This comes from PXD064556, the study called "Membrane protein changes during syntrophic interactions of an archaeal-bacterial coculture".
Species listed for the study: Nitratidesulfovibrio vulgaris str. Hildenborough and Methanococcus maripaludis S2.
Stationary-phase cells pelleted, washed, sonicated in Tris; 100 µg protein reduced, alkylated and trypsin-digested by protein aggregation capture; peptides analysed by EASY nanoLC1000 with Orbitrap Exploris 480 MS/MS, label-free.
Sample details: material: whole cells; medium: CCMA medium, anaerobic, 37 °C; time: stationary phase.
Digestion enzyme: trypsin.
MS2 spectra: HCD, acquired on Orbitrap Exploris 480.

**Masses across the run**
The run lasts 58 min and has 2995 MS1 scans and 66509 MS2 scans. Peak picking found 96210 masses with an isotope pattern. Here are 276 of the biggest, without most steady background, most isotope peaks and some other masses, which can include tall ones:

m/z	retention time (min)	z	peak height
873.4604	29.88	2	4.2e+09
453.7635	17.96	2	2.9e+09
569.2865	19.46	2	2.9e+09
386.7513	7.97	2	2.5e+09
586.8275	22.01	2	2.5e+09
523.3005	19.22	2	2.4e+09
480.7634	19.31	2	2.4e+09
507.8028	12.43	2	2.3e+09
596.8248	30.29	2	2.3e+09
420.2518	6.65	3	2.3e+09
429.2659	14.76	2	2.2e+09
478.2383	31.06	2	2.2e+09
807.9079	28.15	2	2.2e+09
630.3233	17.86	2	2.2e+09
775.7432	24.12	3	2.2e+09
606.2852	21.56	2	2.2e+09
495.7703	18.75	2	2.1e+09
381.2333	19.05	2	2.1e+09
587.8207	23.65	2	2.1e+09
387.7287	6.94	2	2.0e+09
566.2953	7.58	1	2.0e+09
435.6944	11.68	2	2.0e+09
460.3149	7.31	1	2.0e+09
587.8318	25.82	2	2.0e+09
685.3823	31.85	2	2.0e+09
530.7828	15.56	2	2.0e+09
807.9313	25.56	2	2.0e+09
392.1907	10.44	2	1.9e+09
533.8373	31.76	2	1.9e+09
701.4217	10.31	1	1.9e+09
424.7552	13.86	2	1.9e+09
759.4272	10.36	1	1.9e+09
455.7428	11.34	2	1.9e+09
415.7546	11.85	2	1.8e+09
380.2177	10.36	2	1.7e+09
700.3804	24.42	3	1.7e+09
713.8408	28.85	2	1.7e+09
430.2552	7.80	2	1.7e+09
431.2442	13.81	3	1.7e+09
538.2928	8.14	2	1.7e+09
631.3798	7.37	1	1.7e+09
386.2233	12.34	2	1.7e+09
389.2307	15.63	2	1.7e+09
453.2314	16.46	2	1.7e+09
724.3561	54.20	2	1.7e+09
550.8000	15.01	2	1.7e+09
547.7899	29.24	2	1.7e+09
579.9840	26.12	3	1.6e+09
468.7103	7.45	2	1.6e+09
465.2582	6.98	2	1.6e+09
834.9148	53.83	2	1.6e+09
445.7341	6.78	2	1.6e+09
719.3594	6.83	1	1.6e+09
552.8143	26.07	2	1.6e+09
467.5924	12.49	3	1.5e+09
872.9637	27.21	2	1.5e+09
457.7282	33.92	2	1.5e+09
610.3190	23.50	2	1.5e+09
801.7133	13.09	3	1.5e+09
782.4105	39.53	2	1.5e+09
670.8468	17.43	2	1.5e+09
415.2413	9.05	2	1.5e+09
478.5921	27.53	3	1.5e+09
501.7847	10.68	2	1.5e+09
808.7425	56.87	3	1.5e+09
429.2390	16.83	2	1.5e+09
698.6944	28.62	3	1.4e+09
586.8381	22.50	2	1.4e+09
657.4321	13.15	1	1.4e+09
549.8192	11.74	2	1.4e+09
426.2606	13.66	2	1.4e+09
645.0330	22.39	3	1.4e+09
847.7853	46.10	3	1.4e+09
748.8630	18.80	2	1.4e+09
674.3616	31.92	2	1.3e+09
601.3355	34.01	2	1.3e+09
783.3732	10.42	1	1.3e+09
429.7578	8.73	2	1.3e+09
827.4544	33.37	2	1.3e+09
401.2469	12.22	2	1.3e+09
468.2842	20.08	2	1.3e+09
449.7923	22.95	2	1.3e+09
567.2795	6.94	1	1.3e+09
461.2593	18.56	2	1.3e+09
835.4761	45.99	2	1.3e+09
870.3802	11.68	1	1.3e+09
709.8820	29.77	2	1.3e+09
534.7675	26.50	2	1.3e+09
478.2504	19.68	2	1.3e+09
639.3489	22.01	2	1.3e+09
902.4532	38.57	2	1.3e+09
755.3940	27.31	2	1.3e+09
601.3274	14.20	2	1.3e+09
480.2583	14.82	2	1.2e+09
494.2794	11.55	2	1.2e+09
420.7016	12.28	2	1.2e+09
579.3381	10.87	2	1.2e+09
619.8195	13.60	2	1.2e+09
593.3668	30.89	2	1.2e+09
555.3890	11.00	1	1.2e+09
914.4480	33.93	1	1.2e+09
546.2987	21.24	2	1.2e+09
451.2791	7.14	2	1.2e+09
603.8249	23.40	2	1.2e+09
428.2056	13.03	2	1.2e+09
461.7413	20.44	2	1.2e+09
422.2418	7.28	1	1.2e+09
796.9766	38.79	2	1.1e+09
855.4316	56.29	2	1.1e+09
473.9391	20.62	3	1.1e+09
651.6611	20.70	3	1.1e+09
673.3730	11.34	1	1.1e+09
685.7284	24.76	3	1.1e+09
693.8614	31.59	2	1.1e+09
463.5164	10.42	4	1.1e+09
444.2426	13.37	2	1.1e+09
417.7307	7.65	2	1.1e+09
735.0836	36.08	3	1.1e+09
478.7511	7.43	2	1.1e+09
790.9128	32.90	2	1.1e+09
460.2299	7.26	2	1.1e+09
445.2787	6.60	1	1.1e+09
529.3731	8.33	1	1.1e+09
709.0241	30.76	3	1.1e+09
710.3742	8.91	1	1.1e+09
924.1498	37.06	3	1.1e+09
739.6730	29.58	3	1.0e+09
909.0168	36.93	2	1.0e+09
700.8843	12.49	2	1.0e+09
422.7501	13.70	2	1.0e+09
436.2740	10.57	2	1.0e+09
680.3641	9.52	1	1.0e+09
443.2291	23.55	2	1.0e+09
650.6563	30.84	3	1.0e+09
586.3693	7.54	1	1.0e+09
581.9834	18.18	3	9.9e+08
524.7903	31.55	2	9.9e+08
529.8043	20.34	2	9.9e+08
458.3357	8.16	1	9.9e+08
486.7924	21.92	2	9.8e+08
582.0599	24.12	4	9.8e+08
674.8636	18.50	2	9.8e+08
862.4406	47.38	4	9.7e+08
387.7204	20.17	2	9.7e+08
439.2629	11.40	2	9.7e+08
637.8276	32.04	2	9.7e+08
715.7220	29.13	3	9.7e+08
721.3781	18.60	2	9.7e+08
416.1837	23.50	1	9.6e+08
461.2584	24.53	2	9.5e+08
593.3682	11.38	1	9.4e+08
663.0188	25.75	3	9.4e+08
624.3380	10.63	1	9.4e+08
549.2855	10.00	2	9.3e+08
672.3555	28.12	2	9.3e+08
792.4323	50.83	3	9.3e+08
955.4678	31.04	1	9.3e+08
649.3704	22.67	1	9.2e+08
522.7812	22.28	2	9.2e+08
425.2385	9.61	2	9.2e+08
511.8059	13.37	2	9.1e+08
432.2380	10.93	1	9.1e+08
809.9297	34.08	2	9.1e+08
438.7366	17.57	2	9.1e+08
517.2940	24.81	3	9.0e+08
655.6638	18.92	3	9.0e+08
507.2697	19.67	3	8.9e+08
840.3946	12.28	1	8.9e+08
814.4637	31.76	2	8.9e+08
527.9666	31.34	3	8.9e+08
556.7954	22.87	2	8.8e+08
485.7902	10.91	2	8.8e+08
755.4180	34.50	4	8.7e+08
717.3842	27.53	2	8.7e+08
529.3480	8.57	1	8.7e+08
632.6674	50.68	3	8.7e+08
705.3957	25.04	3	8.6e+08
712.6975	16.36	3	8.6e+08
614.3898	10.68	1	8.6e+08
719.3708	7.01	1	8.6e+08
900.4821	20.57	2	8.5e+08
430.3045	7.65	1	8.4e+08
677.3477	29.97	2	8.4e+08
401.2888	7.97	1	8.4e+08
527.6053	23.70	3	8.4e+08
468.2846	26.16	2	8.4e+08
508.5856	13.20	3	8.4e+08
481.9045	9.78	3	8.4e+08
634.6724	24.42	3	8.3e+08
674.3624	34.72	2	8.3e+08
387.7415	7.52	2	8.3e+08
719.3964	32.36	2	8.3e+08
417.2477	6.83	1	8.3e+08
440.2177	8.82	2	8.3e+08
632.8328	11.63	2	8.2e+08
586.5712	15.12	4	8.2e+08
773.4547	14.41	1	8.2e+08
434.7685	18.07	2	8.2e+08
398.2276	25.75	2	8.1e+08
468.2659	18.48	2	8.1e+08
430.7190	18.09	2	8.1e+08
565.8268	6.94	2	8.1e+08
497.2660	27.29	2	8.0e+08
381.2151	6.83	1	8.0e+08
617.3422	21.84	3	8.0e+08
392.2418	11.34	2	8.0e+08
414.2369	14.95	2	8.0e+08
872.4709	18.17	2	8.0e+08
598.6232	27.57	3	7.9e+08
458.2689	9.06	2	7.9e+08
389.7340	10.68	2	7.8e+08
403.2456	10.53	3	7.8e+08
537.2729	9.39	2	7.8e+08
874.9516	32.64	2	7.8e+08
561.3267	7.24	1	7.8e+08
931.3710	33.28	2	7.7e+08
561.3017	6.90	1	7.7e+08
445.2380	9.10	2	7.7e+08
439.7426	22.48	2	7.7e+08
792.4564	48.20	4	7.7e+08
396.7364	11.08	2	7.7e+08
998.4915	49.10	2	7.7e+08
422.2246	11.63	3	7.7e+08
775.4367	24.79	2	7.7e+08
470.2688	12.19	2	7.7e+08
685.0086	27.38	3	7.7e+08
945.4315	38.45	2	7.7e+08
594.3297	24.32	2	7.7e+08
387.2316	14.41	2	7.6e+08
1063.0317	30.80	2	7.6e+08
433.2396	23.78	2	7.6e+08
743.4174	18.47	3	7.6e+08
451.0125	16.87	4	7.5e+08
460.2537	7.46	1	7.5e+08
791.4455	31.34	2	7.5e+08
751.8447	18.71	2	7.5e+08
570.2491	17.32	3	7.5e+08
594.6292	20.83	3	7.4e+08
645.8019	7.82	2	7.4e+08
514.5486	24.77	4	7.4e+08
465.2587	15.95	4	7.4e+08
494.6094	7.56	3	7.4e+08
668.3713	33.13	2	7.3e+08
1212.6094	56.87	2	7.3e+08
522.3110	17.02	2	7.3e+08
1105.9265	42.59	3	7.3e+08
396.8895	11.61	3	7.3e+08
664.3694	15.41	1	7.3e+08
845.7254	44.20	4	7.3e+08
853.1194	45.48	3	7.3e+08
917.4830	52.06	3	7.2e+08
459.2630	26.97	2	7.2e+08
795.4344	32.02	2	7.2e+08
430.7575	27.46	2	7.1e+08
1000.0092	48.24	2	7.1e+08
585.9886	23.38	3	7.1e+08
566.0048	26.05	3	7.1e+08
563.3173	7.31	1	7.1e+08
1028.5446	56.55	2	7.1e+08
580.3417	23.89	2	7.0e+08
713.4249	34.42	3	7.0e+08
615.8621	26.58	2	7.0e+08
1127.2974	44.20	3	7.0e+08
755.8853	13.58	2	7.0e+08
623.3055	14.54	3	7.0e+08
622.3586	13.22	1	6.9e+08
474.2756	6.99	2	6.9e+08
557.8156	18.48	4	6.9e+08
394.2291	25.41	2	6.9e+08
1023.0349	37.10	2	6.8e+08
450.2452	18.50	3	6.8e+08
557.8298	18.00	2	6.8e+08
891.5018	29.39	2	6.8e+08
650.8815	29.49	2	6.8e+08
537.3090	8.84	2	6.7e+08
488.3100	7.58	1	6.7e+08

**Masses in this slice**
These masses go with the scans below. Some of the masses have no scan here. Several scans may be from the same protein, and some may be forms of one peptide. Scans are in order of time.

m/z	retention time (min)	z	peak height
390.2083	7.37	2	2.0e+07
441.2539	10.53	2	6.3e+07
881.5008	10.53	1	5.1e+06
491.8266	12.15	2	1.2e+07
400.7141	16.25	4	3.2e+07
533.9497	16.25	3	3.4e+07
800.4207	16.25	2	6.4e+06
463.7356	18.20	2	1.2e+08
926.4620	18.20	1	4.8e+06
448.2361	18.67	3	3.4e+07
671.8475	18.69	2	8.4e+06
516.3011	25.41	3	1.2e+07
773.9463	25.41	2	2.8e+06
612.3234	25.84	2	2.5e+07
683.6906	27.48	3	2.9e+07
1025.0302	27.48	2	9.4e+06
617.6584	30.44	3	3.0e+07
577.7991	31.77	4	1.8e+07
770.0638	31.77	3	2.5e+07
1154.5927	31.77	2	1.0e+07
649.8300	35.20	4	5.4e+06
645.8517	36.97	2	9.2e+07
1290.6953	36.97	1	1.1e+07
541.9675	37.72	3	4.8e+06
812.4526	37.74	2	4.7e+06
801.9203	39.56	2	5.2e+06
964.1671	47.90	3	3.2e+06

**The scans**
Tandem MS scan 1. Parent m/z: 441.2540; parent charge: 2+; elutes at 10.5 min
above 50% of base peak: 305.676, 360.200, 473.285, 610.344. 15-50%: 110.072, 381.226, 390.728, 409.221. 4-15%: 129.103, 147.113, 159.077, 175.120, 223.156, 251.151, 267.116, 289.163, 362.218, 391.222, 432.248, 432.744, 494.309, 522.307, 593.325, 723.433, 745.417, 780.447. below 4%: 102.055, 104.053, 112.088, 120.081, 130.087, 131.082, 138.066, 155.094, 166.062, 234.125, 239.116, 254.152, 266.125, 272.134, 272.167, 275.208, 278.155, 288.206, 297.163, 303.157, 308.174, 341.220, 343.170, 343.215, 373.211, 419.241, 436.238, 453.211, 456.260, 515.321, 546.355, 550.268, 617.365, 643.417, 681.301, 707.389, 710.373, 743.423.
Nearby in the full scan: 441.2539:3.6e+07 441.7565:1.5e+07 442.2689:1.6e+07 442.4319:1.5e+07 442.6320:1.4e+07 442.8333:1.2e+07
Interpreted peaks: 175.120: y(1) | 289.163: y(2) | 360.200: y(3) | 473.285: y(4) | 610.344: y(5) | 305.676: y(5)++ | 723.433: y(6) | 362.218: y(6)++ | 780.447: y(7) | 390.728: y(7)++ | 159.077: b(2) | 409.221: b(4) | 522.307: b(5) | 707.389: b(7) | 272.134: y(2)-NH3 | 343.170: y(3)-NH3 | 456.260: y(4)-NH3 | 297.163: y(5)-NH3++ | 254.152: b(3)-H2O | 131.082: a(2) | 381.226: a(4) | 494.309: a(5) | 432.248: parent-H2O++ | 432.744: parent-NH3++ | 223.156: int(LH-CO) | 251.151: int(LH) | 308.174: int(GLH) | 110.072: Imm-H | 112.088: Imm-R-NH3
Ranking:
* TGLHIANR [99%]
Source protein: Phenylacetate-coenzyme A ligase, putative (DVU_3253, Q726B2, Nitratidesulfovibrio vulgaris)

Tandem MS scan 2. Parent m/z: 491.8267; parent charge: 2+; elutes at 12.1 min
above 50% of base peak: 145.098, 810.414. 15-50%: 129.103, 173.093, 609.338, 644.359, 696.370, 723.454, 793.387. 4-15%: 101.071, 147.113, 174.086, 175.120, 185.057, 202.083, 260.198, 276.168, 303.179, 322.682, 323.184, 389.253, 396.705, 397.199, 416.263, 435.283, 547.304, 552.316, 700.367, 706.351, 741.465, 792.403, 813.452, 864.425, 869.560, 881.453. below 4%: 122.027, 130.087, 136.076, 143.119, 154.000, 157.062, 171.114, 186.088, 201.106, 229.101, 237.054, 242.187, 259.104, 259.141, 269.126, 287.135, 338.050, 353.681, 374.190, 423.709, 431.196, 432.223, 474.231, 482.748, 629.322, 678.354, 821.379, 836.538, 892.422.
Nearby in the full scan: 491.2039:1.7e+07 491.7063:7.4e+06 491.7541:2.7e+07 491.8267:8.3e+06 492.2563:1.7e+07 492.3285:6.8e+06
Interpreted peaks: 147.113: y(1) | 260.198: y(2) | 741.465: y(6) | 869.560: y(7) | 435.283: y(7)++ | 242.187: b(2) | 723.454: b(6) | 836.538: b(7) | 129.103: y(1)-H2O | 130.087: y(1)-NH3
Ranking:
* IKLRPDLK [90%]
Source protein: Phenylacetate-coenzyme A ligase, putative (DVU_3253, Q726B2, Nitratidesulfovibrio vulgaris)

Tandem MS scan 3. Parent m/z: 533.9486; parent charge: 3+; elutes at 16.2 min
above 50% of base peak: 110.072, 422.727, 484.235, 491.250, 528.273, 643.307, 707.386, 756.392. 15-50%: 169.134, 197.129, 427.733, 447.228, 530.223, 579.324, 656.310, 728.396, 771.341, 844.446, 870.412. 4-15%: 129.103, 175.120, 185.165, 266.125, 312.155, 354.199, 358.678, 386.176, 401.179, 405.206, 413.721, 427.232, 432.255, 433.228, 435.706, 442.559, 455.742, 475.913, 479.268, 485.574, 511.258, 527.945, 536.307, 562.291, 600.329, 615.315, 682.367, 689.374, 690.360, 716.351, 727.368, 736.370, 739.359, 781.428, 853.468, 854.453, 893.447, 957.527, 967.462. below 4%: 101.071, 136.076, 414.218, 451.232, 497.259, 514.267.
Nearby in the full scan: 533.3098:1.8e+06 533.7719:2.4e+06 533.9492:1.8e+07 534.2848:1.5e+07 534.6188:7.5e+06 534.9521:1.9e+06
Interpreted peaks: 432.255: y(3) | 579.324: y(4) | 707.386: y(5) | 354.199: y(5)++ | 844.446: y(6) | 422.727: y(6)++ | 957.527: y(7) | 479.268: y(7)++ | 600.329: y(9)++ | 401.179: b(3) | 530.223: b(4) | 643.307: b(5) | 756.392: b(6) | 893.447: b(7) | 447.228: b(7)++ | 511.258: b(8)++ | 727.368: b(11)++ | 129.103: y(1)-H2O | 689.374: y(5)-H2O | 690.360: y(5)-NH3 | 413.721: y(6)-H2O++ | 739.359: b(6)-NH3 | 615.315: a(5) | 728.396: a(6) | 527.945: parent-H2O+++ | 528.273: parent-NH3+++ | 266.125: int(HQ) | 101.071: Imm-Q | 110.072: Imm-H
Ranking:
* REDELLHQFREK [99%]
Source protein: Phenylacetate-coenzyme A ligase, putative (DVU_3253, Q726B2, Nitratidesulfovibrio vulgaris)

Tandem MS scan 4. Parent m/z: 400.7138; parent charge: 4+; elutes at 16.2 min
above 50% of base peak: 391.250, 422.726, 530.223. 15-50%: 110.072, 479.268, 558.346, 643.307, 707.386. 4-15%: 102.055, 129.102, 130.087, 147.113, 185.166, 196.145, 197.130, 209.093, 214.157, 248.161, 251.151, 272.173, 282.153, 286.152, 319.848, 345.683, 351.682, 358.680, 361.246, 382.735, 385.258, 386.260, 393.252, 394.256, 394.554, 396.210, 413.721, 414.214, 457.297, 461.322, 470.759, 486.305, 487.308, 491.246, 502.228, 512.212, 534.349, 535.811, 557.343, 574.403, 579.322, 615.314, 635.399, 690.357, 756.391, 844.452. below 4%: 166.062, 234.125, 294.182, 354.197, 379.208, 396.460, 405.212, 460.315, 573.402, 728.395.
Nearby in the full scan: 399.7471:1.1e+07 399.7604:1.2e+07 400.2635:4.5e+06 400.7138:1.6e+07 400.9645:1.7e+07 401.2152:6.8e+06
The same neutral mass as scan 3, in a different charge state and at about the same time. The peaks in common include scan 3's b(5), b(6), y(4), y(5), y(5)++, y(6), y(6)++ and y(7)++.
Interpreted peaks: 147.113: y(1) | 579.322: y(4) | 707.386: y(5) | 354.197: y(5)++ | 844.452: y(6) | 422.726: y(6)++ | 282.153: y(6)+++ | 479.268: y(7)++ | 319.848: y(7)+++ | 535.811: y(8)++ | 286.152: b(2) | 530.223: b(4) | 643.307: b(5) | 756.391: b(6) | 129.102: y(1)-H2O | 130.087: y(1)-NH3 | 690.357: y(5)-NH3 | 345.683: y(5)-NH3++ | 413.721: y(6)-H2O++ | 414.214: y(6)-NH3++ | 470.759: y(7)-NH3++ | 512.212: b(4)-H2O | 502.228: a(4) | 615.314: a(5) | 728.395: a(6) | 396.210: parent-H2O++++ | 396.460: parent-NH3++++ | 251.151: int(LH) | 379.208: int(LHQ) | 102.055: Imm-E | 110.072: Imm-H
Ranking:
* REDELLHQFREK [99%]
Source protein: Phenylacetate-coenzyme A ligase, putative (DVU_3253, Q726B2, Nitratidesulfovibrio vulgaris)

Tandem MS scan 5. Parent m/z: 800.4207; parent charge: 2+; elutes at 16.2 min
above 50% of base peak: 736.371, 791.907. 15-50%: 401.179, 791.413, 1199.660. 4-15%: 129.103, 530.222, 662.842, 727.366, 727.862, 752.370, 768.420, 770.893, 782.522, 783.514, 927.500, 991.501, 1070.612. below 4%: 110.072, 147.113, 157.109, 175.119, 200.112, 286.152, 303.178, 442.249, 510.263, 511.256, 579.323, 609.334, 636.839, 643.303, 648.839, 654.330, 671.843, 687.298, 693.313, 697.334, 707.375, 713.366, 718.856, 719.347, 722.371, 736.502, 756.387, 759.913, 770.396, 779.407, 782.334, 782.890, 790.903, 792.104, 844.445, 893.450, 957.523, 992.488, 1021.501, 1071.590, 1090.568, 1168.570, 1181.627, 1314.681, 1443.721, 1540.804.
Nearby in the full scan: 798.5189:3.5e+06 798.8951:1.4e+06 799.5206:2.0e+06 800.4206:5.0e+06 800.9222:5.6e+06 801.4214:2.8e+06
The same neutral mass as scan 4, at another charge and at about the same time. Recurring here: scan 4's b(2), b(4), b(5), b(6), y(1), y(4), y(5) and y(6).
Interpreted peaks: 147.113: y(1) | 579.323: y(4) | 707.375: y(5) | 844.445: y(6) | 957.523: y(7) | 1070.612: y(8) | 1199.660: y(9) | 1314.681: y(10) | 1443.721: y(11) | 722.371: y(11)++ | 286.152: b(2) | 401.179: b(3) | 530.222: b(4) | 643.303: b(5) | 756.387: b(6) | 893.450: b(7) | 1021.501: b(8) | 511.256: b(8)++ | 1168.570: b(9) | 662.842: b(10)++ | 727.366: b(11)++ | 129.103: y(1)-H2O | 1181.627: y(9)-H2O | 648.839: y(10)-H2O++ | 713.366: y(11)-H2O++ | 654.330: b(10)-NH3++ | 718.856: b(11)-NH3++ | 791.413: parent-H2O++ | 791.907: parent-NH3++ | 110.072: Imm-H | 727.862: b(11)++ iso1
Ranking:
* REDELLHQFREK [99%]
Source protein: Phenylacetate-coenzyme A ligase, putative (DVU_3253, Q726B2, Nitratidesulfovibrio vulgaris)

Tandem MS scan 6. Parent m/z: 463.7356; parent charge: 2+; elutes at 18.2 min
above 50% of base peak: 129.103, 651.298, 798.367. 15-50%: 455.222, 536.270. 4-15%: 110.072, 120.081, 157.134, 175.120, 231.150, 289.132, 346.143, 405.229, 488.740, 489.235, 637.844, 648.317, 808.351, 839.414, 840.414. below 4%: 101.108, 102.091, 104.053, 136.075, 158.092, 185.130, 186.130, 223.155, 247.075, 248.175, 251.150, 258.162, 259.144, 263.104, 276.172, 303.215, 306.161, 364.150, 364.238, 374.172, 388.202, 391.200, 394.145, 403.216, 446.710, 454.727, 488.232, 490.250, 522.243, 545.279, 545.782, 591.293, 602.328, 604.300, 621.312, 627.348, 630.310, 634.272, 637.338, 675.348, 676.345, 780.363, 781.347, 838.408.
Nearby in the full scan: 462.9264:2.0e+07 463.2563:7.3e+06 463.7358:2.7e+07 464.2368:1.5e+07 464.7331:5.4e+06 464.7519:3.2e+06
Interpreted peaks: 175.120: y(1) | 306.161: y(2) | 405.229: y(3) | 536.270: y(4) | 651.298: y(5) | 798.367: y(6) | 276.172: b(2) | 391.200: b(3) | 522.243: b(4) | 621.312: b(5) | 158.092: y(1)-NH3 | 289.132: y(2)-NH3 | 388.202: y(3)-NH3 | 634.272: y(5)-NH3 | 780.363: y(6)-H2O | 781.347: y(6)-NH3 | 258.162: b(2)-H2O | 259.144: b(2)-NH3 | 374.172: b(3)-NH3 | 101.108: a(1) | 248.175: a(2) | 454.727: parent-H2O++ | 455.222: parent-NH3++ | 247.075: int(DM) | 263.104: int(FD) | 346.143: int(DMV) | 394.145: int(FDM) | 104.053: Imm-M | 120.081: Imm-F
Ranking:
* KFDMVMR [99%]
Source protein: Phenylacetate-coenzyme A ligase, putative (DVU_3253, Q726B2, Nitratidesulfovibrio vulgaris)

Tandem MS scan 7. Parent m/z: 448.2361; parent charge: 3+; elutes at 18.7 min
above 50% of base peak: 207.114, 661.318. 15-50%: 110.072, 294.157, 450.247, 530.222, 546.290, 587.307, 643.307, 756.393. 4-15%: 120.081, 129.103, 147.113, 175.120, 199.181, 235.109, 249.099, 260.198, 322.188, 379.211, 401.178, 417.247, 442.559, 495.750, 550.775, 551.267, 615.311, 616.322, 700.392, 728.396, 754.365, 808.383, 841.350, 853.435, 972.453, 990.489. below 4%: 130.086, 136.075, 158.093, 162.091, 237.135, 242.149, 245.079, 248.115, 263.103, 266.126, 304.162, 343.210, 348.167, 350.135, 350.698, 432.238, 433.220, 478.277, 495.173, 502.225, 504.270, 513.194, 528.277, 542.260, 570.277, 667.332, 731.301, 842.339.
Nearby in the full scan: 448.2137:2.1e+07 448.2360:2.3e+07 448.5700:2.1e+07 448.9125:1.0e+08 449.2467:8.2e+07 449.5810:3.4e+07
Against scan 3, this peptide measures about 257.14 Da lighter. The peaks in common include scan 3's b(3), b(4), b(5) and b(6). Shifted by that mass, divided by the ion's charge: scan 3's y(3) to 175.120 (y(1) here), y(4) to 322.188 (y(2) here), y(5) to 450.247 (y(3) here), y(6) to 587.307 (y(4) here), y(6)++ to 294.157 (y(4)++ here).
Interpreted peaks: 175.120: y(1) | 322.188: y(2) | 450.247: y(3) | 587.307: y(4) | 294.157: y(4)++ | 700.392: y(5) | 350.698: y(5)++ | 401.178: b(3) | 530.222: b(4) | 643.307: b(5) | 756.393: b(6) | 158.093: y(1)-NH3 | 432.238: y(3)-H2O | 433.220: y(3)-NH3 | 570.277: y(4)-NH3 | 513.194: b(4)-NH3 | 502.225: a(4) | 615.311: a(5) | 728.396: a(6) | 442.559: parent-NH3+++ | 379.211: int(LHQ) | 110.072: Imm-H | 120.081: Imm-F
Ranking:
* REDELLHQFR [99%]
Source protein: Phenylacetate-coenzyme A ligase, putative (DVU_3253, Q726B2, Nitratidesulfovibrio vulgaris)
Probably co-isolated: SFDELER, 2+, precursor 448.21. Ions: 235.109: b(2) | 304.162: y(2) | 350.135: b(3) | 417.247: y(3) | 546.290: y(4) | 661.318: y(5) | 808.383: y(6)

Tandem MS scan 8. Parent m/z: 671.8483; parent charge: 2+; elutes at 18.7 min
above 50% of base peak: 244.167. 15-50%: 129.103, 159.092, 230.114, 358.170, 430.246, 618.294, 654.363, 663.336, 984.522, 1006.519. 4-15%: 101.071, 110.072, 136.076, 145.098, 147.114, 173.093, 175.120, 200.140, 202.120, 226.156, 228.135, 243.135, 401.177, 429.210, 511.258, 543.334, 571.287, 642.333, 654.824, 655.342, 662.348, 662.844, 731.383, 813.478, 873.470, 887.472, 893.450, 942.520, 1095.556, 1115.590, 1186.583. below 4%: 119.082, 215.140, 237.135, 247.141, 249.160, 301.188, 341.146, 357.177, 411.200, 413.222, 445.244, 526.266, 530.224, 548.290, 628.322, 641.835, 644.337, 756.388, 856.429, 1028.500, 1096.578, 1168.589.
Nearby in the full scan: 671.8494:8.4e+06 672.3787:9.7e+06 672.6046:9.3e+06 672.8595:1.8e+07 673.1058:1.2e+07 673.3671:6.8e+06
Same neutral mass as scan 7, at another charge and at about the same time. The peaks in common include that scan's b(3), b(4), b(6) and y(1).
Interpreted peaks: 175.120: y(1) | 813.478: y(6) | 942.520: y(7) | 1186.583: y(9) | 401.177: b(3) | 530.224: b(4) | 756.388: b(6) | 893.450: b(7) | 511.258: b(8)++ | 1168.589: b(9) | 662.844: parent-H2O++ | 663.336: parent-NH3++ | 101.071: Imm-Q | 110.072: Imm-H
Ranking:
* REDELLHQFR [99%]
Source protein: Phenylacetate-coenzyme A ligase, putative (DVU_3253, Q726B2, Nitratidesulfovibrio vulgaris)

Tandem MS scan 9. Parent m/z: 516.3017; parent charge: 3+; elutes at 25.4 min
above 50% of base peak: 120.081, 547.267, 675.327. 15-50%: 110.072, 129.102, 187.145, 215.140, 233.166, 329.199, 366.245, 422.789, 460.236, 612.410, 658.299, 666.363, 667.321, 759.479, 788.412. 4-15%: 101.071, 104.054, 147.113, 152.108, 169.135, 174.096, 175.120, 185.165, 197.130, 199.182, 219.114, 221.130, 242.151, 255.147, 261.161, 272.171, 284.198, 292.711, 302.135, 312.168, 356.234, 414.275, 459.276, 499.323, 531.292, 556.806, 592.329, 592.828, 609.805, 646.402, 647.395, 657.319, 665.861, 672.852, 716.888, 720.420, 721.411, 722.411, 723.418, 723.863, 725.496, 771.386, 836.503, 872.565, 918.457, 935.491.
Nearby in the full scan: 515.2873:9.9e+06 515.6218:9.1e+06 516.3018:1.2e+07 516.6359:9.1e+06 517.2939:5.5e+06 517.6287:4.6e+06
Interpreted peaks: 175.120: y(1) | 272.171: y(2) | 460.236: y(4) | 547.267: y(5) | 675.327: y(6) | 788.412: y(7) | 129.102: b(2)++ | 499.323: b(4) | 612.410: b(5) | 759.479: b(6) | 872.565: b(7) | 255.147: y(2)-NH3 | 312.168: y(3)-NH3 | 657.319: y(6)-H2O | 658.299: y(6)-NH3 | 771.386: y(7)-NH3 | 918.457: y(8)-NH3 | 233.166: int(IF-CO) | 242.151: int(LQ) | 261.161: int(IF) | 101.071: Imm-Q | 104.054: Imm-M | 120.081: Imm-F
Ranking:
* KKELIFLQSMGPR [99%]
Source protein: Phenylacetate-coenzyme A ligase, putative (DVU_3253, Q726B2, Nitratidesulfovibrio vulgaris)

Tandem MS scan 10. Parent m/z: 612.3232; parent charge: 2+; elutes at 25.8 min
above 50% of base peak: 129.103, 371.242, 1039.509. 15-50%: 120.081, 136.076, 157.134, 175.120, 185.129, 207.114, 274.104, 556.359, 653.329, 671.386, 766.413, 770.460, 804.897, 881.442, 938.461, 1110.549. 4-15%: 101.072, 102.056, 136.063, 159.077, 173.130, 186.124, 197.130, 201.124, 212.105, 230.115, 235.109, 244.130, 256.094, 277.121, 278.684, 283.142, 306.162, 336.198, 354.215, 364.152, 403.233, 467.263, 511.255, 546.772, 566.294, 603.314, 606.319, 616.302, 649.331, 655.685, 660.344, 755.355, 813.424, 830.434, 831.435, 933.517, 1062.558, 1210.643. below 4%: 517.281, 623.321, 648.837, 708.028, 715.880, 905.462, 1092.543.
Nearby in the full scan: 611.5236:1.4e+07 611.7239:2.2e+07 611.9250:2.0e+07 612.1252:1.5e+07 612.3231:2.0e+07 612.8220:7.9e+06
Interpreted peaks: 175.120: y(1) | 403.233: y(3) | 566.294: y(4) | 653.329: y(5) | 766.413: y(6) | 881.442: y(7) | 938.461: y(8) | 1039.509: y(9) | 1110.549: y(10) | 185.129: b(2) | 511.255: y(9)-H2O++ | 1092.543: y(10)-H2O | 546.772: y(10)-H2O++ | 157.134: a(2) | 603.314: parent-H2O++ | 212.105: int(ATG-H2O) | 230.115: int(ATG) | 256.094: int(TGD-H2O) | 274.104: int(TGD) | 136.076: Imm-Y
Ranking:
* LATGDLSYIDR [99%]
Source protein: Phenylacetate-coenzyme A ligase, putative (DVU_3253, Q726B2, Nitratidesulfovibrio vulgaris)
Probably co-isolated: KDGTVDIFRPDGKTQVSFEYVDGKPVR, 5+, precursor 611.52. Ions: 244.130: b(2) | 371.242: y(3) | 556.359: y(5) | 671.386: y(6) | 770.460: y(7) | 933.517: y(8) | 1062.558: y(9)

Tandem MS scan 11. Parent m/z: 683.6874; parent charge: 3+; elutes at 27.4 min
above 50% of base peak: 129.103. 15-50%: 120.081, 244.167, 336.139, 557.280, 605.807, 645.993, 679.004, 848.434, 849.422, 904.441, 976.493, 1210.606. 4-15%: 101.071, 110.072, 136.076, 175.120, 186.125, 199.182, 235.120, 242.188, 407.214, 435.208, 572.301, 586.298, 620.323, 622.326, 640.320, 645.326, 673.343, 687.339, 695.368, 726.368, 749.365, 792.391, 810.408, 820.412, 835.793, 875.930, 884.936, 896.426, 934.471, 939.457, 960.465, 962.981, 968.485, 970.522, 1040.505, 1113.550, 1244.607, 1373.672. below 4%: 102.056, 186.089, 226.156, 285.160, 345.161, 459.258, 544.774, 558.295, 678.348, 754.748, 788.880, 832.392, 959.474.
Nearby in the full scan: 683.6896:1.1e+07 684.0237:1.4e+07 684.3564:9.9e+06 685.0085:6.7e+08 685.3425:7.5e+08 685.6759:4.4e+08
Interpreted peaks: 175.120: y(1) | 620.323: y(5) | 749.365: y(6) | 848.434: y(7) | 976.493: y(8) | 1113.550: y(9) | 557.280: y(9)++ | 1210.606: y(10) | 605.807: y(10)++ | 1373.672: y(11) | 687.339: y(11)++ | 810.408: y(13)++ | 875.930: y(14)++ | 904.441: y(15)++ | 968.485: y(16)++ | 645.993: y(16)+++ | 242.188: b(2) | 959.474: y(8)-NH3 | 186.125: int(KG) | 235.120: int(PH) | 336.139: int(GMF) | 435.208: int(GMFV) | 101.071: Imm-Q | 102.056: Imm-E | 110.072: Imm-H | 120.081: Imm-F | 136.076: Imm-Y
Ranking:
* IKGMFVYPHQVEQVMSR [99%]
Source protein: Phenylacetate-coenzyme A ligase, putative (DVU_3253, Q726B2, Nitratidesulfovibrio vulgaris)

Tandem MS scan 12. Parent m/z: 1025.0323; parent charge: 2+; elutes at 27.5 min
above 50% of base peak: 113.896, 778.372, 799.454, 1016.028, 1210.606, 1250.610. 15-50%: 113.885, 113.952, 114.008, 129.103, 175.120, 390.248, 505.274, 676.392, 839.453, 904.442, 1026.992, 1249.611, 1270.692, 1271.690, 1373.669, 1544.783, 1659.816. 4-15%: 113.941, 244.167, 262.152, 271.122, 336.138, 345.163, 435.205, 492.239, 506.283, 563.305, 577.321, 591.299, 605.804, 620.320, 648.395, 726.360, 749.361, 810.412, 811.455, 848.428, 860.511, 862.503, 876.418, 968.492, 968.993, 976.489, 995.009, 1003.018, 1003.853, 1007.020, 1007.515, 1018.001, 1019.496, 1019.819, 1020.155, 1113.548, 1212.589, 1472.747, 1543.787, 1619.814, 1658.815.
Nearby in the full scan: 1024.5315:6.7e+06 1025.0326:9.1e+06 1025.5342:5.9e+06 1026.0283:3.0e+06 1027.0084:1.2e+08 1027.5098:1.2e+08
The same neutral mass as scan 11, at another charge and at about the same time. The peaks in common include scan 11's y(8), y(9), y(10), y(10)++, y(11), y(13)++, y(15)++ and y(16)++.
Interpreted peaks: 175.120: y(1) | 262.152: y(2) | 620.320: y(5) | 749.361: y(6) | 848.428: y(7) | 976.489: y(8) | 1113.548: y(9) | 1210.606: y(10) | 605.804: y(10)++ | 1373.669: y(11) | 1472.747: y(12) | 1619.814: y(13) | 810.412: y(13)++ | 904.442: y(15)++ | 968.492: y(16)++ | 577.321: b(5) | 676.392: b(6) | 839.453: b(7) | 648.395: a(6) | 811.455: a(7) | 1016.028: parent-H2O++ | 336.138: int(GMF) | 435.205: int(GMFV) | 968.993: y(16)++ iso1
Ranking:
* IKGMFVYPHQVEQVMSR [99%]
Source protein: Phenylacetate-coenzyme A ligase, putative (DVU_3253, Q726B2, Nitratidesulfovibrio vulgaris)

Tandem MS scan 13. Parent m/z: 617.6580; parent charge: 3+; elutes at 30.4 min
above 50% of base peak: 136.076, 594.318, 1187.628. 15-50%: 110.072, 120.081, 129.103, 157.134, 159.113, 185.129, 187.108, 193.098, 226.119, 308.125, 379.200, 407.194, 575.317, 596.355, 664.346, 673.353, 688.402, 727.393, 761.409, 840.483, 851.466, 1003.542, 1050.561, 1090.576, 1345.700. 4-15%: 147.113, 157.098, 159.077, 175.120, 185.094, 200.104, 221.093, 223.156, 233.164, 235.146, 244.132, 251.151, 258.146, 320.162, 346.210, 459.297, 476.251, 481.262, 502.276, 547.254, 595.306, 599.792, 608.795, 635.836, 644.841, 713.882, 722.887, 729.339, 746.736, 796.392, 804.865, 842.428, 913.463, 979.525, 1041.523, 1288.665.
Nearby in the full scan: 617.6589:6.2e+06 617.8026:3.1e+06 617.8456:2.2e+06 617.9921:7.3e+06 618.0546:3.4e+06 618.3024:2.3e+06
Interpreted peaks: 147.113: y(1) | 346.210: y(3) | 459.297: y(4) | 596.355: y(5) | 727.393: y(6) | 840.483: y(7) | 1003.542: y(8) | 502.276: y(8)++ | 1090.576: y(9) | 1187.628: y(10) | 594.318: y(10)++ | 1288.665: y(11) | 644.841: y(11)++ | 1345.700: y(12) | 673.353: y(12)++ | 722.887: y(13)++ | 187.108: b(2) | 244.132: b(3) | 407.194: b(4) | 129.103: y(1)-H2O | 258.146: y(2)-NH3 | 635.836: y(11)-H2O++ | 664.346: y(12)-H2O++ | 713.882: y(13)-H2O++ | 226.119: b(3)-H2O | 159.113: a(2) | 379.200: a(4) | 157.098: int(VG) | 157.134: int(LA-CO) | 159.077: int(GT) | 185.094: int(PS) | 185.129: int(LA) | 193.098: int(GY-CO) | 200.104: int(AQ) | 221.093: int(GY) | 223.156: int(HL-CO) | 251.151: int(HL) | 308.125: int(SGY) | 320.162: int(GYV) | 729.339: int(PSYLMH) | 110.072: Imm-H | 136.076: Imm-Y
Ranking:
* VSGYVGTPSYLMHLAQK [99%]
Source protein: Phenylacetate-coenzyme A ligase, putative (DVU_3253, Q726B2, Nitratidesulfovibrio vulgaris)

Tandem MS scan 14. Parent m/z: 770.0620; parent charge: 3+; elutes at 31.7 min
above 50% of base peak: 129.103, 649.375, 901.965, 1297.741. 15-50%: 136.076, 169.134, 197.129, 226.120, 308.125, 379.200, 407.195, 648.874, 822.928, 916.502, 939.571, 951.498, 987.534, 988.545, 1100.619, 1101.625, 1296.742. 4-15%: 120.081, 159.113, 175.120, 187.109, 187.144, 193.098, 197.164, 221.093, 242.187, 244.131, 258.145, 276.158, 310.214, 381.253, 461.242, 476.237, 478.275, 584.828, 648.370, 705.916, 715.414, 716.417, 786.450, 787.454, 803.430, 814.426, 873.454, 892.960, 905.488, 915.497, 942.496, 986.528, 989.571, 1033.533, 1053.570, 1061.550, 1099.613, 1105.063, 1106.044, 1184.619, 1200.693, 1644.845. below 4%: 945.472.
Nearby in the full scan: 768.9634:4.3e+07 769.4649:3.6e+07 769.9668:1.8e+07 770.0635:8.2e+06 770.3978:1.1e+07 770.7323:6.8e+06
Against scan 13, the neutral mass is about 457.21 Da heavier. Shared peaks include scan 13's b(2), b(3) and b(4). Moved by the same mass, divided by the ion's charge: that scan's y(3) to 803.430 (y(7) here), y(5) to 1053.570 (y(9) here), y(6) to 1184.619 (y(10) here), y(10) to 1644.845 (y(14) here), y(10)++ to 822.928 (y(14)++ here).
Interpreted peaks: 276.158: y(2) | 476.237: y(4) | 803.430: y(7) | 1053.570: y(9) | 1184.619: y(10) | 1644.845: y(14) | 822.928: y(14)++ | 873.454: y(15)++ | 901.965: y(16)++ | 951.498: y(17)++ | 1061.550: y(19)++ | 1105.063: y(20)++ | 187.109: b(2) | 244.131: b(3) | 407.195: b(4) | 129.103: y(1)-H2O | 258.145: y(2)-H2O | 892.960: y(16)-H2O++ | 942.496: y(17)-H2O++ | 226.120: b(3)-H2O | 159.113: a(2) | 379.200: a(4) | 308.125: int(SGY) | 461.242: int(PSYL) | 136.076: Imm-Y
Ranking:
* VSGYVGTPSYLMHLAQKAEEK [99%]
Source protein: Phenylacetate-coenzyme A ligase, putative (DVU_3253, Q726B2, Nitratidesulfovibrio vulgaris)
Probably co-isolated: KIPVLAEAQEVIAR, 2+, precursor 768.96. Ions: 175.120: y(1) | 242.187: b(2) | 715.414: y(6) | 786.450: y(7) | 915.497: y(8) | 986.528: y(9) | 1099.613: y(10)

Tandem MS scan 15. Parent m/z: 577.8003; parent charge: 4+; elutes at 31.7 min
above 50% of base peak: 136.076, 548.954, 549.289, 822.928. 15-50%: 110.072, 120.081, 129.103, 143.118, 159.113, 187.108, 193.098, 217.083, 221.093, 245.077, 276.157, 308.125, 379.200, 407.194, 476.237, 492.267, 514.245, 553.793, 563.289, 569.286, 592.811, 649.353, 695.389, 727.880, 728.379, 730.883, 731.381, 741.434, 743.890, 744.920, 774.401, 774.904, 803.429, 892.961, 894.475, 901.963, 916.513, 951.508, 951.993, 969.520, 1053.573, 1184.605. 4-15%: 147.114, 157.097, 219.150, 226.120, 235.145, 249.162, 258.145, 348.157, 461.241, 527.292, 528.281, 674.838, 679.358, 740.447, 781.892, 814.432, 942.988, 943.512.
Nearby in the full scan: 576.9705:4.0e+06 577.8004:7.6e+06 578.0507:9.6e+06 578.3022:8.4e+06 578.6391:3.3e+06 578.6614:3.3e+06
Same neutral mass as scan 14, at another charge and at about the same time. Shared peaks include that scan's b(4), y(2), y(4), y(7), y(9), y(10), y(14)++ and y(16)++.
Interpreted peaks: 147.114: y(1) | 276.157: y(2) | 476.237: y(4) | 803.429: y(7) | 916.513: y(8) | 1053.573: y(9) | 527.292: y(9)++ | 1184.605: y(10) | 592.811: y(10)++ | 649.353: y(11)++ | 730.883: y(12)++ | 774.401: y(13)++ | 822.928: y(14)++ | 548.954: y(14)+++ | 901.963: y(16)++ | 187.108: b(2) | 407.194: b(4) | 563.289: b(6) | 129.103: y(1)-H2O | 258.145: y(2)-H2O | 892.961: y(16)-H2O++ | 942.988: y(17)-NH3++ | 226.120: b(3)-H2O | 159.113: a(2) | 379.200: a(4) | 157.097: int(VG) | 193.098: int(GY-CO) | 221.093: int(GY) | 308.125: int(SGY) | 348.157: int(PSY) | 461.241: int(PSYL) | 110.072: Imm-H | 136.076: Imm-Y | 549.289: y(14)+++ iso1 | 731.381: y(12)++ iso1 | 774.904: y(13)++ iso1
Ranking:
* VSGYVGTPSYLMHLAQKAEEK [99%]
Source protein: Phenylacetate-coenzyme A ligase, putative (DVU_3253, Q726B2, Nitratidesulfovibrio vulgaris)

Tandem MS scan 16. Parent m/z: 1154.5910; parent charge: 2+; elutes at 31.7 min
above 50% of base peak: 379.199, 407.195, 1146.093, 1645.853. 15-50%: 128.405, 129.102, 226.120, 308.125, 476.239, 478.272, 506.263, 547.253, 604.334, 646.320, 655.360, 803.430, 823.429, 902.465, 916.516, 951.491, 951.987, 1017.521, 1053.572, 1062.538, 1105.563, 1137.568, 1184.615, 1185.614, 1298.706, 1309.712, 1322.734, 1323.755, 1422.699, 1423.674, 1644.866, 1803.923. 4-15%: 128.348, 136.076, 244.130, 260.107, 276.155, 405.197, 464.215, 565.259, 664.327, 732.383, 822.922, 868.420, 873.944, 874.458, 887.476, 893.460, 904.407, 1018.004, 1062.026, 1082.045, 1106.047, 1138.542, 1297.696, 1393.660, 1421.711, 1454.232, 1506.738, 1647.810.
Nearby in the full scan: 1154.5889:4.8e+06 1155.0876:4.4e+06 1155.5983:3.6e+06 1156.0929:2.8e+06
The same neutral mass as scan 14, at another charge and at about the same time. The peaks in common include that scan's y(2), y(4), y(7), y(9), y(10), y(14), y(14)++ and y(17)++.
Interpreted peaks: 276.155: y(2) | 405.197: y(3) | 476.239: y(4) | 604.334: y(5) | 732.383: y(6) | 803.430: y(7) | 916.516: y(8) | 1053.572: y(9) | 1184.615: y(10) | 1297.696: y(11) | 1644.866: y(14) | 822.922: y(14)++ | 951.491: y(17)++ | 244.130: b(3) | 407.195: b(4) | 506.263: b(5) | 664.327: b(7) | 129.102: y(1)-H2O | 893.460: y(16)-NH3++ | 226.120: b(3)-H2O | 646.320: b(7)-H2O | 379.199: a(4) | 1146.093: parent-NH3++ | 308.125: int(SGY) | 136.076: Imm-Y | 1185.614: y(10) iso1 | 1298.706: y(11) iso1
Ranking:
* VSGYVGTPSYLMHLAQKAEEK [99%]
Source protein: Phenylacetate-coenzyme A ligase, putative (DVU_3253, Q726B2, Nitratidesulfovibrio vulgaris)

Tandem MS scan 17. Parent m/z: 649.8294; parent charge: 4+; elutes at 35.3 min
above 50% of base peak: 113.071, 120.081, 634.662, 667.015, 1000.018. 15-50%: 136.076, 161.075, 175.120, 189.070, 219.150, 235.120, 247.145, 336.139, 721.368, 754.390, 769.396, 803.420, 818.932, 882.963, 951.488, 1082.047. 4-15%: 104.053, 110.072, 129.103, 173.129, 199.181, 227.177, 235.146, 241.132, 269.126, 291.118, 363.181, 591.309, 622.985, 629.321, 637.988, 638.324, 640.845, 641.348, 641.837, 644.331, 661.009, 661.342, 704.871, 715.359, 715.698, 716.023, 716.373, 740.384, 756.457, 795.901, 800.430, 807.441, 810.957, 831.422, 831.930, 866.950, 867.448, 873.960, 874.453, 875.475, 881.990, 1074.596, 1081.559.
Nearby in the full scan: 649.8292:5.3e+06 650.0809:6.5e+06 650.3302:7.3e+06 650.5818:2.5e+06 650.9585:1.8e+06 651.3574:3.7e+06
Interpreted peaks: 175.120: y(1) | 807.441: y(6) | 591.309: y(9)++ | 640.845: y(10)++ | 704.871: y(11)++ | 769.396: y(12)++ | 818.932: y(13)++ | 882.963: y(14)++ | 951.488: y(15)++ | 634.662: y(15)+++ | 1000.018: y(16)++ | 667.015: y(16)+++ | 1081.559: y(17)++ | 721.368: y(17)+++ | 754.390: y(18)+++ | 803.420: y(19)+++ | 189.070: b(2) | 336.139: b(3) | 873.960: y(14)-H2O++ | 874.453: y(14)-NH3++ | 161.075: a(2) | 219.150: int(FV-CO) | 235.120: int(PH) | 247.145: int(FV) | 363.181: int(PHQ) | 104.053: Imm-M | 110.072: Imm-H | 120.081: Imm-F | 136.076: Imm-Y | 641.348: y(10)++ iso1
Ranking:
* GMFVYPHQVEQVMSRFEEVKR [99%]
Source protein: Phenylacetate-coenzyme A ligase, putative (DVU_3253, Q726B2, Nitratidesulfovibrio vulgaris)

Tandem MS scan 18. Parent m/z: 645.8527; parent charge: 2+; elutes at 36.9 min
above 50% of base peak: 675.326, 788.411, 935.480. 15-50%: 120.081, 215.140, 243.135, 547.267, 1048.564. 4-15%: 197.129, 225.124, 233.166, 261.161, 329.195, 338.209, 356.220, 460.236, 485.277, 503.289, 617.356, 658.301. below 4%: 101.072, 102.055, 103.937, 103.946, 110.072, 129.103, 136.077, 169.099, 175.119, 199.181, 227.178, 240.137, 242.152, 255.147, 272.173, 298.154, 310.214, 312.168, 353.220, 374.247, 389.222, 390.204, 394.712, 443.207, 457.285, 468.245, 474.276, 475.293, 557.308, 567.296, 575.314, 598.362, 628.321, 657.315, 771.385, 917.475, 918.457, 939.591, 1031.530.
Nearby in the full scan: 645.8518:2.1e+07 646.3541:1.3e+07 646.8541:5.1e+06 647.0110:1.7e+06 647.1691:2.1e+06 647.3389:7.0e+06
Relative to scan 9, the neutral mass is about 256.19 Da lighter. Shared peaks include that scan's y(1), y(2), y(4), y(5), y(6) and y(7). Shifted by that mass: that scan's b(4) to 243.135 (b(2) here), b(5) to 356.220 (b(3) here), b(6) to 503.289 (b(4) here).
Interpreted peaks: 175.119: y(1) | 272.173: y(2) | 329.195: y(3) | 460.236: y(4) | 547.267: y(5) | 675.326: y(6) | 788.411: y(7) | 394.712: y(7)++ | 935.480: y(8) | 468.245: y(8)++ | 1048.564: y(9) | 243.135: b(2) | 356.220: b(3) | 503.289: b(4) | 255.147: y(2)-NH3 | 312.168: y(3)-NH3 | 443.207: y(4)-NH3 | 657.315: y(6)-H2O | 658.301: y(6)-NH3 | 771.385: y(7)-NH3 | 917.475: y(8)-H2O | 918.457: y(8)-NH3 | 1031.530: y(9)-NH3 | 225.124: b(2)-H2O | 338.209: b(3)-H2O | 485.277: b(4)-H2O | 598.362: b(5)-H2O | 102.055: a(1) | 215.140: a(2) | 475.293: a(4) | 199.181: int(LI-CO) | 227.178: int(LI) | 233.166: int(IF-CO) | 242.152: int(LQ) | 261.161: int(IF) | 374.247: int(LIF) | 389.222: int(FLQ) | 101.072: Imm-Q | 120.081: Imm-F
Ranking:
* ELIFLQSMGPR [99%]
Source protein: Phenylacetate-coenzyme A ligase, putative (DVU_3253, Q726B2, Nitratidesulfovibrio vulgaris)

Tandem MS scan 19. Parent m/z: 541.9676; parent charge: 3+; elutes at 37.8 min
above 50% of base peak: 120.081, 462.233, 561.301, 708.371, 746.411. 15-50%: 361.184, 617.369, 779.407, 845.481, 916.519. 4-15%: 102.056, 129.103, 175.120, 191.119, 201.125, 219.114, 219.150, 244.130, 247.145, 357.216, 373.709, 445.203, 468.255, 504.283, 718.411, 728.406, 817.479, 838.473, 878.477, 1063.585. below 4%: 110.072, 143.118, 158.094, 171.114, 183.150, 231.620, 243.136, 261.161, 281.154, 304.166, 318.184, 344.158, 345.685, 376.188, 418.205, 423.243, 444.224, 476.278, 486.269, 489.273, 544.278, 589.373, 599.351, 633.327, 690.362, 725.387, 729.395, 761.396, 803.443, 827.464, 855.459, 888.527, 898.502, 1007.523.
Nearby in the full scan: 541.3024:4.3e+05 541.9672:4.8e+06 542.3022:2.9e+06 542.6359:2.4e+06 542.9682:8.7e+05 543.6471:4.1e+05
Interpreted peaks: 175.120: y(1) | 304.166: y(2) | 361.184: y(3) | 462.233: y(4) | 231.620: y(4)++ | 561.301: y(5) | 281.154: y(5)++ | 708.371: y(6) | 779.407: y(7) | 878.477: y(8) | 1007.523: y(9) | 244.130: b(2) | 357.216: b(3) | 504.283: b(4) | 617.369: b(5) | 746.411: b(6) | 373.709: b(6)++ | 845.481: b(7) | 423.243: b(7)++ | 916.519: b(8) | 1063.585: b(9) | 725.387: b(13)++ | 158.094: y(1)-NH3 | 344.158: y(3)-NH3 | 444.224: y(4)-H2O | 445.203: y(4)-NH3 | 544.278: y(5)-NH3 | 690.362: y(6)-H2O | 345.685: y(6)-H2O++ | 761.396: y(7)-H2O | 486.269: b(4)-H2O | 728.406: b(6)-H2O | 827.464: b(7)-H2O | 898.502: b(8)-H2O | 589.373: a(5) | 817.479: a(7) | 888.527: a(8) | 143.118: int(VA-CO) | 171.114: int(VA) | 191.119: int(AF-CO) | 201.125: int(VT) | 219.114: int(AF) | 219.150: int(FV-CO) | 243.136: int(LE) | 247.145: int(FV) | 261.161: int(LF) | 318.184: int(VAF) | 376.188: int(DLF) | 489.273: int(DLFL) | 102.056: Imm-E | 120.081: Imm-F
Ranking:
* KDLFLEVAFVTGER [99%]
Source protein: Phenylacetate-coenzyme A ligase, putative (DVU_3253, Q726B2, Nitratidesulfovibrio vulgaris)

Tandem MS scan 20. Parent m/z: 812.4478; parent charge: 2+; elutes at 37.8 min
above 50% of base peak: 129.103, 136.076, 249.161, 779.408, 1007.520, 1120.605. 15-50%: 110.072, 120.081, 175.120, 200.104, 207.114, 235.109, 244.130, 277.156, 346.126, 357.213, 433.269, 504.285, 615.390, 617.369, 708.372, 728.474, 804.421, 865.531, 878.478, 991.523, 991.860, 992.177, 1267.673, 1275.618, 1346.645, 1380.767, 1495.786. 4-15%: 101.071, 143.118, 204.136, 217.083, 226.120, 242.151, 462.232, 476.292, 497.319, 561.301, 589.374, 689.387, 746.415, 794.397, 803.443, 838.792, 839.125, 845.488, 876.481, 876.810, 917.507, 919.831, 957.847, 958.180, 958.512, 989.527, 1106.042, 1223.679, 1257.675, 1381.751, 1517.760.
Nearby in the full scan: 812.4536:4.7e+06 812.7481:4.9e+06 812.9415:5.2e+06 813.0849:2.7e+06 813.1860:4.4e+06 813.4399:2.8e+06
The same neutral mass as scan 19, in a different charge state and at about the same time. The peaks in common include that scan's b(7), y(1), y(4), y(5), y(6), y(7), y(8) and y(9).
Interpreted peaks: 175.120: y(1) | 462.232: y(4) | 561.301: y(5) | 708.372: y(6) | 779.408: y(7) | 878.478: y(8) | 1007.520: y(9) | 1120.605: y(10) | 1267.673: y(11) | 1380.767: y(12) | 1495.786: y(13) | 244.130: b(2) | 357.213: b(3) | 504.285: b(4) | 617.369: b(5) | 746.415: b(6) | 845.488: b(7) | 226.120: b(2)-H2O | 476.292: a(4) | 589.374: a(5) | 803.443: parent-H2O++ | 120.081: Imm-F
Ranking:
* KDLFLEVAFVTGER [99%]
Source protein: Phenylacetate-coenzyme A ligase, putative (DVU_3253, Q726B2, Nitratidesulfovibrio vulgaris)

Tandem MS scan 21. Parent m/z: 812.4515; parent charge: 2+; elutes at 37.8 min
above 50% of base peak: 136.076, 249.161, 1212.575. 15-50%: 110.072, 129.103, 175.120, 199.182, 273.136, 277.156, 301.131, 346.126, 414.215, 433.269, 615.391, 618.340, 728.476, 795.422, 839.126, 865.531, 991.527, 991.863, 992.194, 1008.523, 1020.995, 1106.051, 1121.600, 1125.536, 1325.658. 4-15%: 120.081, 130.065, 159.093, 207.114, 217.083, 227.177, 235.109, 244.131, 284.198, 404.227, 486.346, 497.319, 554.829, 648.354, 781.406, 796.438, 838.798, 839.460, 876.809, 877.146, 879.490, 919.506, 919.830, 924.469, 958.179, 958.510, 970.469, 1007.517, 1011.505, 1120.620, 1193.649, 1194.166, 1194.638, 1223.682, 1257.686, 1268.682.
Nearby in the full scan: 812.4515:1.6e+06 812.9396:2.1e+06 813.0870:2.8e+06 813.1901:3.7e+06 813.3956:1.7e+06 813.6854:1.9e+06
Same precursor as scan 20 and at about the same time. Recurring here: scan 20's b(2), y(1), y(9) and y(10).
Interpreted peaks: 175.120: y(1) | 1007.517: y(9) | 1120.620: y(10) | 244.131: b(2) | 120.081: Imm-F
Ranking:
* KDLFLEVAFVTGER [90%]
Source protein: Phenylacetate-coenzyme A ligase, putative (DVU_3253, Q726B2, Nitratidesulfovibrio vulgaris)
Probably co-isolated: NWISNSEFMLTQR, 2+, precursor 813.40. Ions: 301.131: b(2) | 404.227: y(3) | 414.215: b(3) | 648.354: y(5) | 795.422: y(6) | 1125.536: y(9) | 1212.575: y(10) | 1325.658: y(11)

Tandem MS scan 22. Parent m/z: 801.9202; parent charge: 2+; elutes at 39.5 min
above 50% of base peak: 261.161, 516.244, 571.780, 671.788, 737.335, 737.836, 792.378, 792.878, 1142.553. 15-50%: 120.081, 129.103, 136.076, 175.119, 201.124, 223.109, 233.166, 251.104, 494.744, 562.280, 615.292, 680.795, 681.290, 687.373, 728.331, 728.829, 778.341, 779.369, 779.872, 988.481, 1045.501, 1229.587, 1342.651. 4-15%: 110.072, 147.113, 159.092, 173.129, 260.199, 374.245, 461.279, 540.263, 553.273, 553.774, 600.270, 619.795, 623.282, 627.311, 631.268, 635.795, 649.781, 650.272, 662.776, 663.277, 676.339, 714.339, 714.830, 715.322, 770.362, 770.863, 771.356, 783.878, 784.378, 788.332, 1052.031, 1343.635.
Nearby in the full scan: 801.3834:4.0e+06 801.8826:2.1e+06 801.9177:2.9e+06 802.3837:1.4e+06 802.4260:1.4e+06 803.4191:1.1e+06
Interpreted peaks: 175.119: y(1) | 516.244: y(4) | 631.268: y(5) | 778.341: y(6) | 988.481: y(8) | 494.744: y(8)++ | 1045.501: y(9) | 1142.553: y(10) | 571.780: y(10)++ | 1229.587: y(11) | 615.292: y(11)++ | 261.161: b(2) | 374.245: b(3) | 461.279: b(4) | 233.166: a(2) | 120.081: Imm-F
Ranking:
* IFLSPGPIFDPEDR [99%]
Source protein: Phenylacetate-coenzyme A ligase, putative (DVU_3253, Q726B2, Nitratidesulfovibrio vulgaris)

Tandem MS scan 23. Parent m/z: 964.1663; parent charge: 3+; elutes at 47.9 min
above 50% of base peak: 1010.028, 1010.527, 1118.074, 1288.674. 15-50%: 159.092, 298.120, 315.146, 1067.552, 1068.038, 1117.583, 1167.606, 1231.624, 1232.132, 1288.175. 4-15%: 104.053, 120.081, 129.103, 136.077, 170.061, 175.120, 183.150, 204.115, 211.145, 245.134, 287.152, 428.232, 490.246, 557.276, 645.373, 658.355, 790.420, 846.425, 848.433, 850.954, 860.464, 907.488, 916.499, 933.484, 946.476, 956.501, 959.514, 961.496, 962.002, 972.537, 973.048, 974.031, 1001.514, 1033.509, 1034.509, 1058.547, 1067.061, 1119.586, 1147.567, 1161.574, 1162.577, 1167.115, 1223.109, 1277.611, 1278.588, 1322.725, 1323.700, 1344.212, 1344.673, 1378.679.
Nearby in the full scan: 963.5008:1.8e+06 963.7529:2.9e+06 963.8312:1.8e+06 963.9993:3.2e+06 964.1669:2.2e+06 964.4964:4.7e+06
Interpreted peaks: 175.120: y(1) | 790.420: y(13)++ | 961.496: y(17)++ | 1010.028: y(18)++ | 1067.061: y(19)++ | 1117.583: y(20)++ | 1167.115: y(21)++ | 1231.624: y(22)++ | 1288.175: y(23)++ | 315.146: b(2) | 428.232: b(3) | 557.276: b(4) | 1001.514: y(18)-NH3++ | 1058.547: y(19)-NH3++ | 1223.109: y(22)-NH3++ | 298.120: b(2)-NH3 | 287.152: a(2) | 104.053: Imm-M | 120.081: Imm-F | 159.092: Imm-W | 962.002: y(17)++ iso1 | 1010.527: y(18)++ iso1 | 1232.132: y(22)++ iso1 | 1288.674: y(23)++ iso1
Ranking:
* WQIEVTNPGGIDEMTLLIEASNFRR picked at isotope +1 [75%]
* WQIEVTN[+0.9840]PGGIDEMTLLIEASNFRR [5%]
* something else [20%]
Deamidation and a 13C precursor both add about 1 Da.
Source protein: Phenylacetate-coenzyme A ligase, putative (DVU_3253, Q726B2, Nitratidesulfovibrio vulgaris)

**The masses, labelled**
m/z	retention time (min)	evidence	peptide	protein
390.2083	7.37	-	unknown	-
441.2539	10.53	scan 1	TGLHIANR	Phenylacetate-coenzyme A ligase, putative (Q726B2)
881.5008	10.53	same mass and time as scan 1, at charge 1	TGLHIANR	Phenylacetate-coenzyme A ligase, putative (Q726B2)
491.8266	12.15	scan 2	IKLRPDLK	Phenylacetate-coenzyme A ligase, putative (Q726B2)
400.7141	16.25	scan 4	REDELLHQFREK	Phenylacetate-coenzyme A ligase, putative (Q726B2)
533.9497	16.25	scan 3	REDELLHQFREK	Phenylacetate-coenzyme A ligase, putative (Q726B2)
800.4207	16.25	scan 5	REDELLHQFREK	Phenylacetate-coenzyme A ligase, putative (Q726B2)
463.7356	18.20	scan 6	KFDMVMR	Phenylacetate-coenzyme A ligase, putative (Q726B2)
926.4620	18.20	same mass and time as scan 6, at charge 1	KFDMVMR	Phenylacetate-coenzyme A ligase, putative (Q726B2)
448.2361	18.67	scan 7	REDELLHQFR	Phenylacetate-coenzyme A ligase, putative (Q726B2)
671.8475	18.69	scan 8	REDELLHQFR	Phenylacetate-coenzyme A ligase, putative (Q726B2)
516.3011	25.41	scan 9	KKELIFLQSMGPR	Phenylacetate-coenzyme A ligase, putative (Q726B2)
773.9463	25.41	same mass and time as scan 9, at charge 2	KKELIFLQSMGPR	Phenylacetate-coenzyme A ligase, putative (Q726B2)
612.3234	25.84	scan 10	LATGDLSYIDR	Phenylacetate-coenzyme A ligase, putative (Q726B2)
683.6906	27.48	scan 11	IKGMFVYPHQVEQVMSR	Phenylacetate-coenzyme A ligase, putative (Q726B2)
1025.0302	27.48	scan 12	IKGMFVYPHQVEQVMSR	Phenylacetate-coenzyme A ligase, putative (Q726B2)
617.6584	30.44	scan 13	VSGYVGTPSYLMHLAQK	Phenylacetate-coenzyme A ligase, putative (Q726B2)
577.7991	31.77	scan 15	VSGYVGTPSYLMHLAQKAEEK	Phenylacetate-coenzyme A ligase, putative (Q726B2)
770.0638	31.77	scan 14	VSGYVGTPSYLMHLAQKAEEK	Phenylacetate-coenzyme A ligase, putative (Q726B2)
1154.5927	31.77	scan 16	VSGYVGTPSYLMHLAQKAEEK	Phenylacetate-coenzyme A ligase, putative (Q726B2)
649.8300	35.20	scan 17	GMFVYPHQVEQVMSRFEEVKR	Phenylacetate-coenzyme A ligase, putative (Q726B2)
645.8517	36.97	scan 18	ELIFLQSMGPR	Phenylacetate-coenzyme A ligase, putative (Q726B2)
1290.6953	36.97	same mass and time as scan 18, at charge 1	ELIFLQSMGPR	Phenylacetate-coenzyme A ligase, putative (Q726B2)
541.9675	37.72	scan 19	KDLFLEVAFVTGER	Phenylacetate-coenzyme A ligase, putative (Q726B2)
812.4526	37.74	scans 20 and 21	KDLFLEVAFVTGER	Phenylacetate-coenzyme A ligase, putative (Q726B2)
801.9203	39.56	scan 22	IFLSPGPIFDPEDR	Phenylacetate-coenzyme A ligase, putative (Q726B2)
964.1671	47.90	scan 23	WQIEVTNPGGIDEMTLLIEASNFRR picked at isotope +1 (uncertain)	Phenylacetate-coenzyme A ligase, putative (Q726B2)

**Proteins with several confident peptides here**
- Scans 1, 2, 3, 4, 5, 6, 7, 8, 9, 10, 11, 12, 13, 14, 15, 16, 17, 18, 19, 20, 21, 22 and 23: 15 peptides of Phenylacetate-coenzyme A ligase, putative (DVU_3253, Q726B2, Nitratidesulfovibrio vulgaris). These scans cover residues 72-84, 99-112, 180-200, 206-219, 231-237, 256-263, 299-309 and 334-400 of its 421 residues.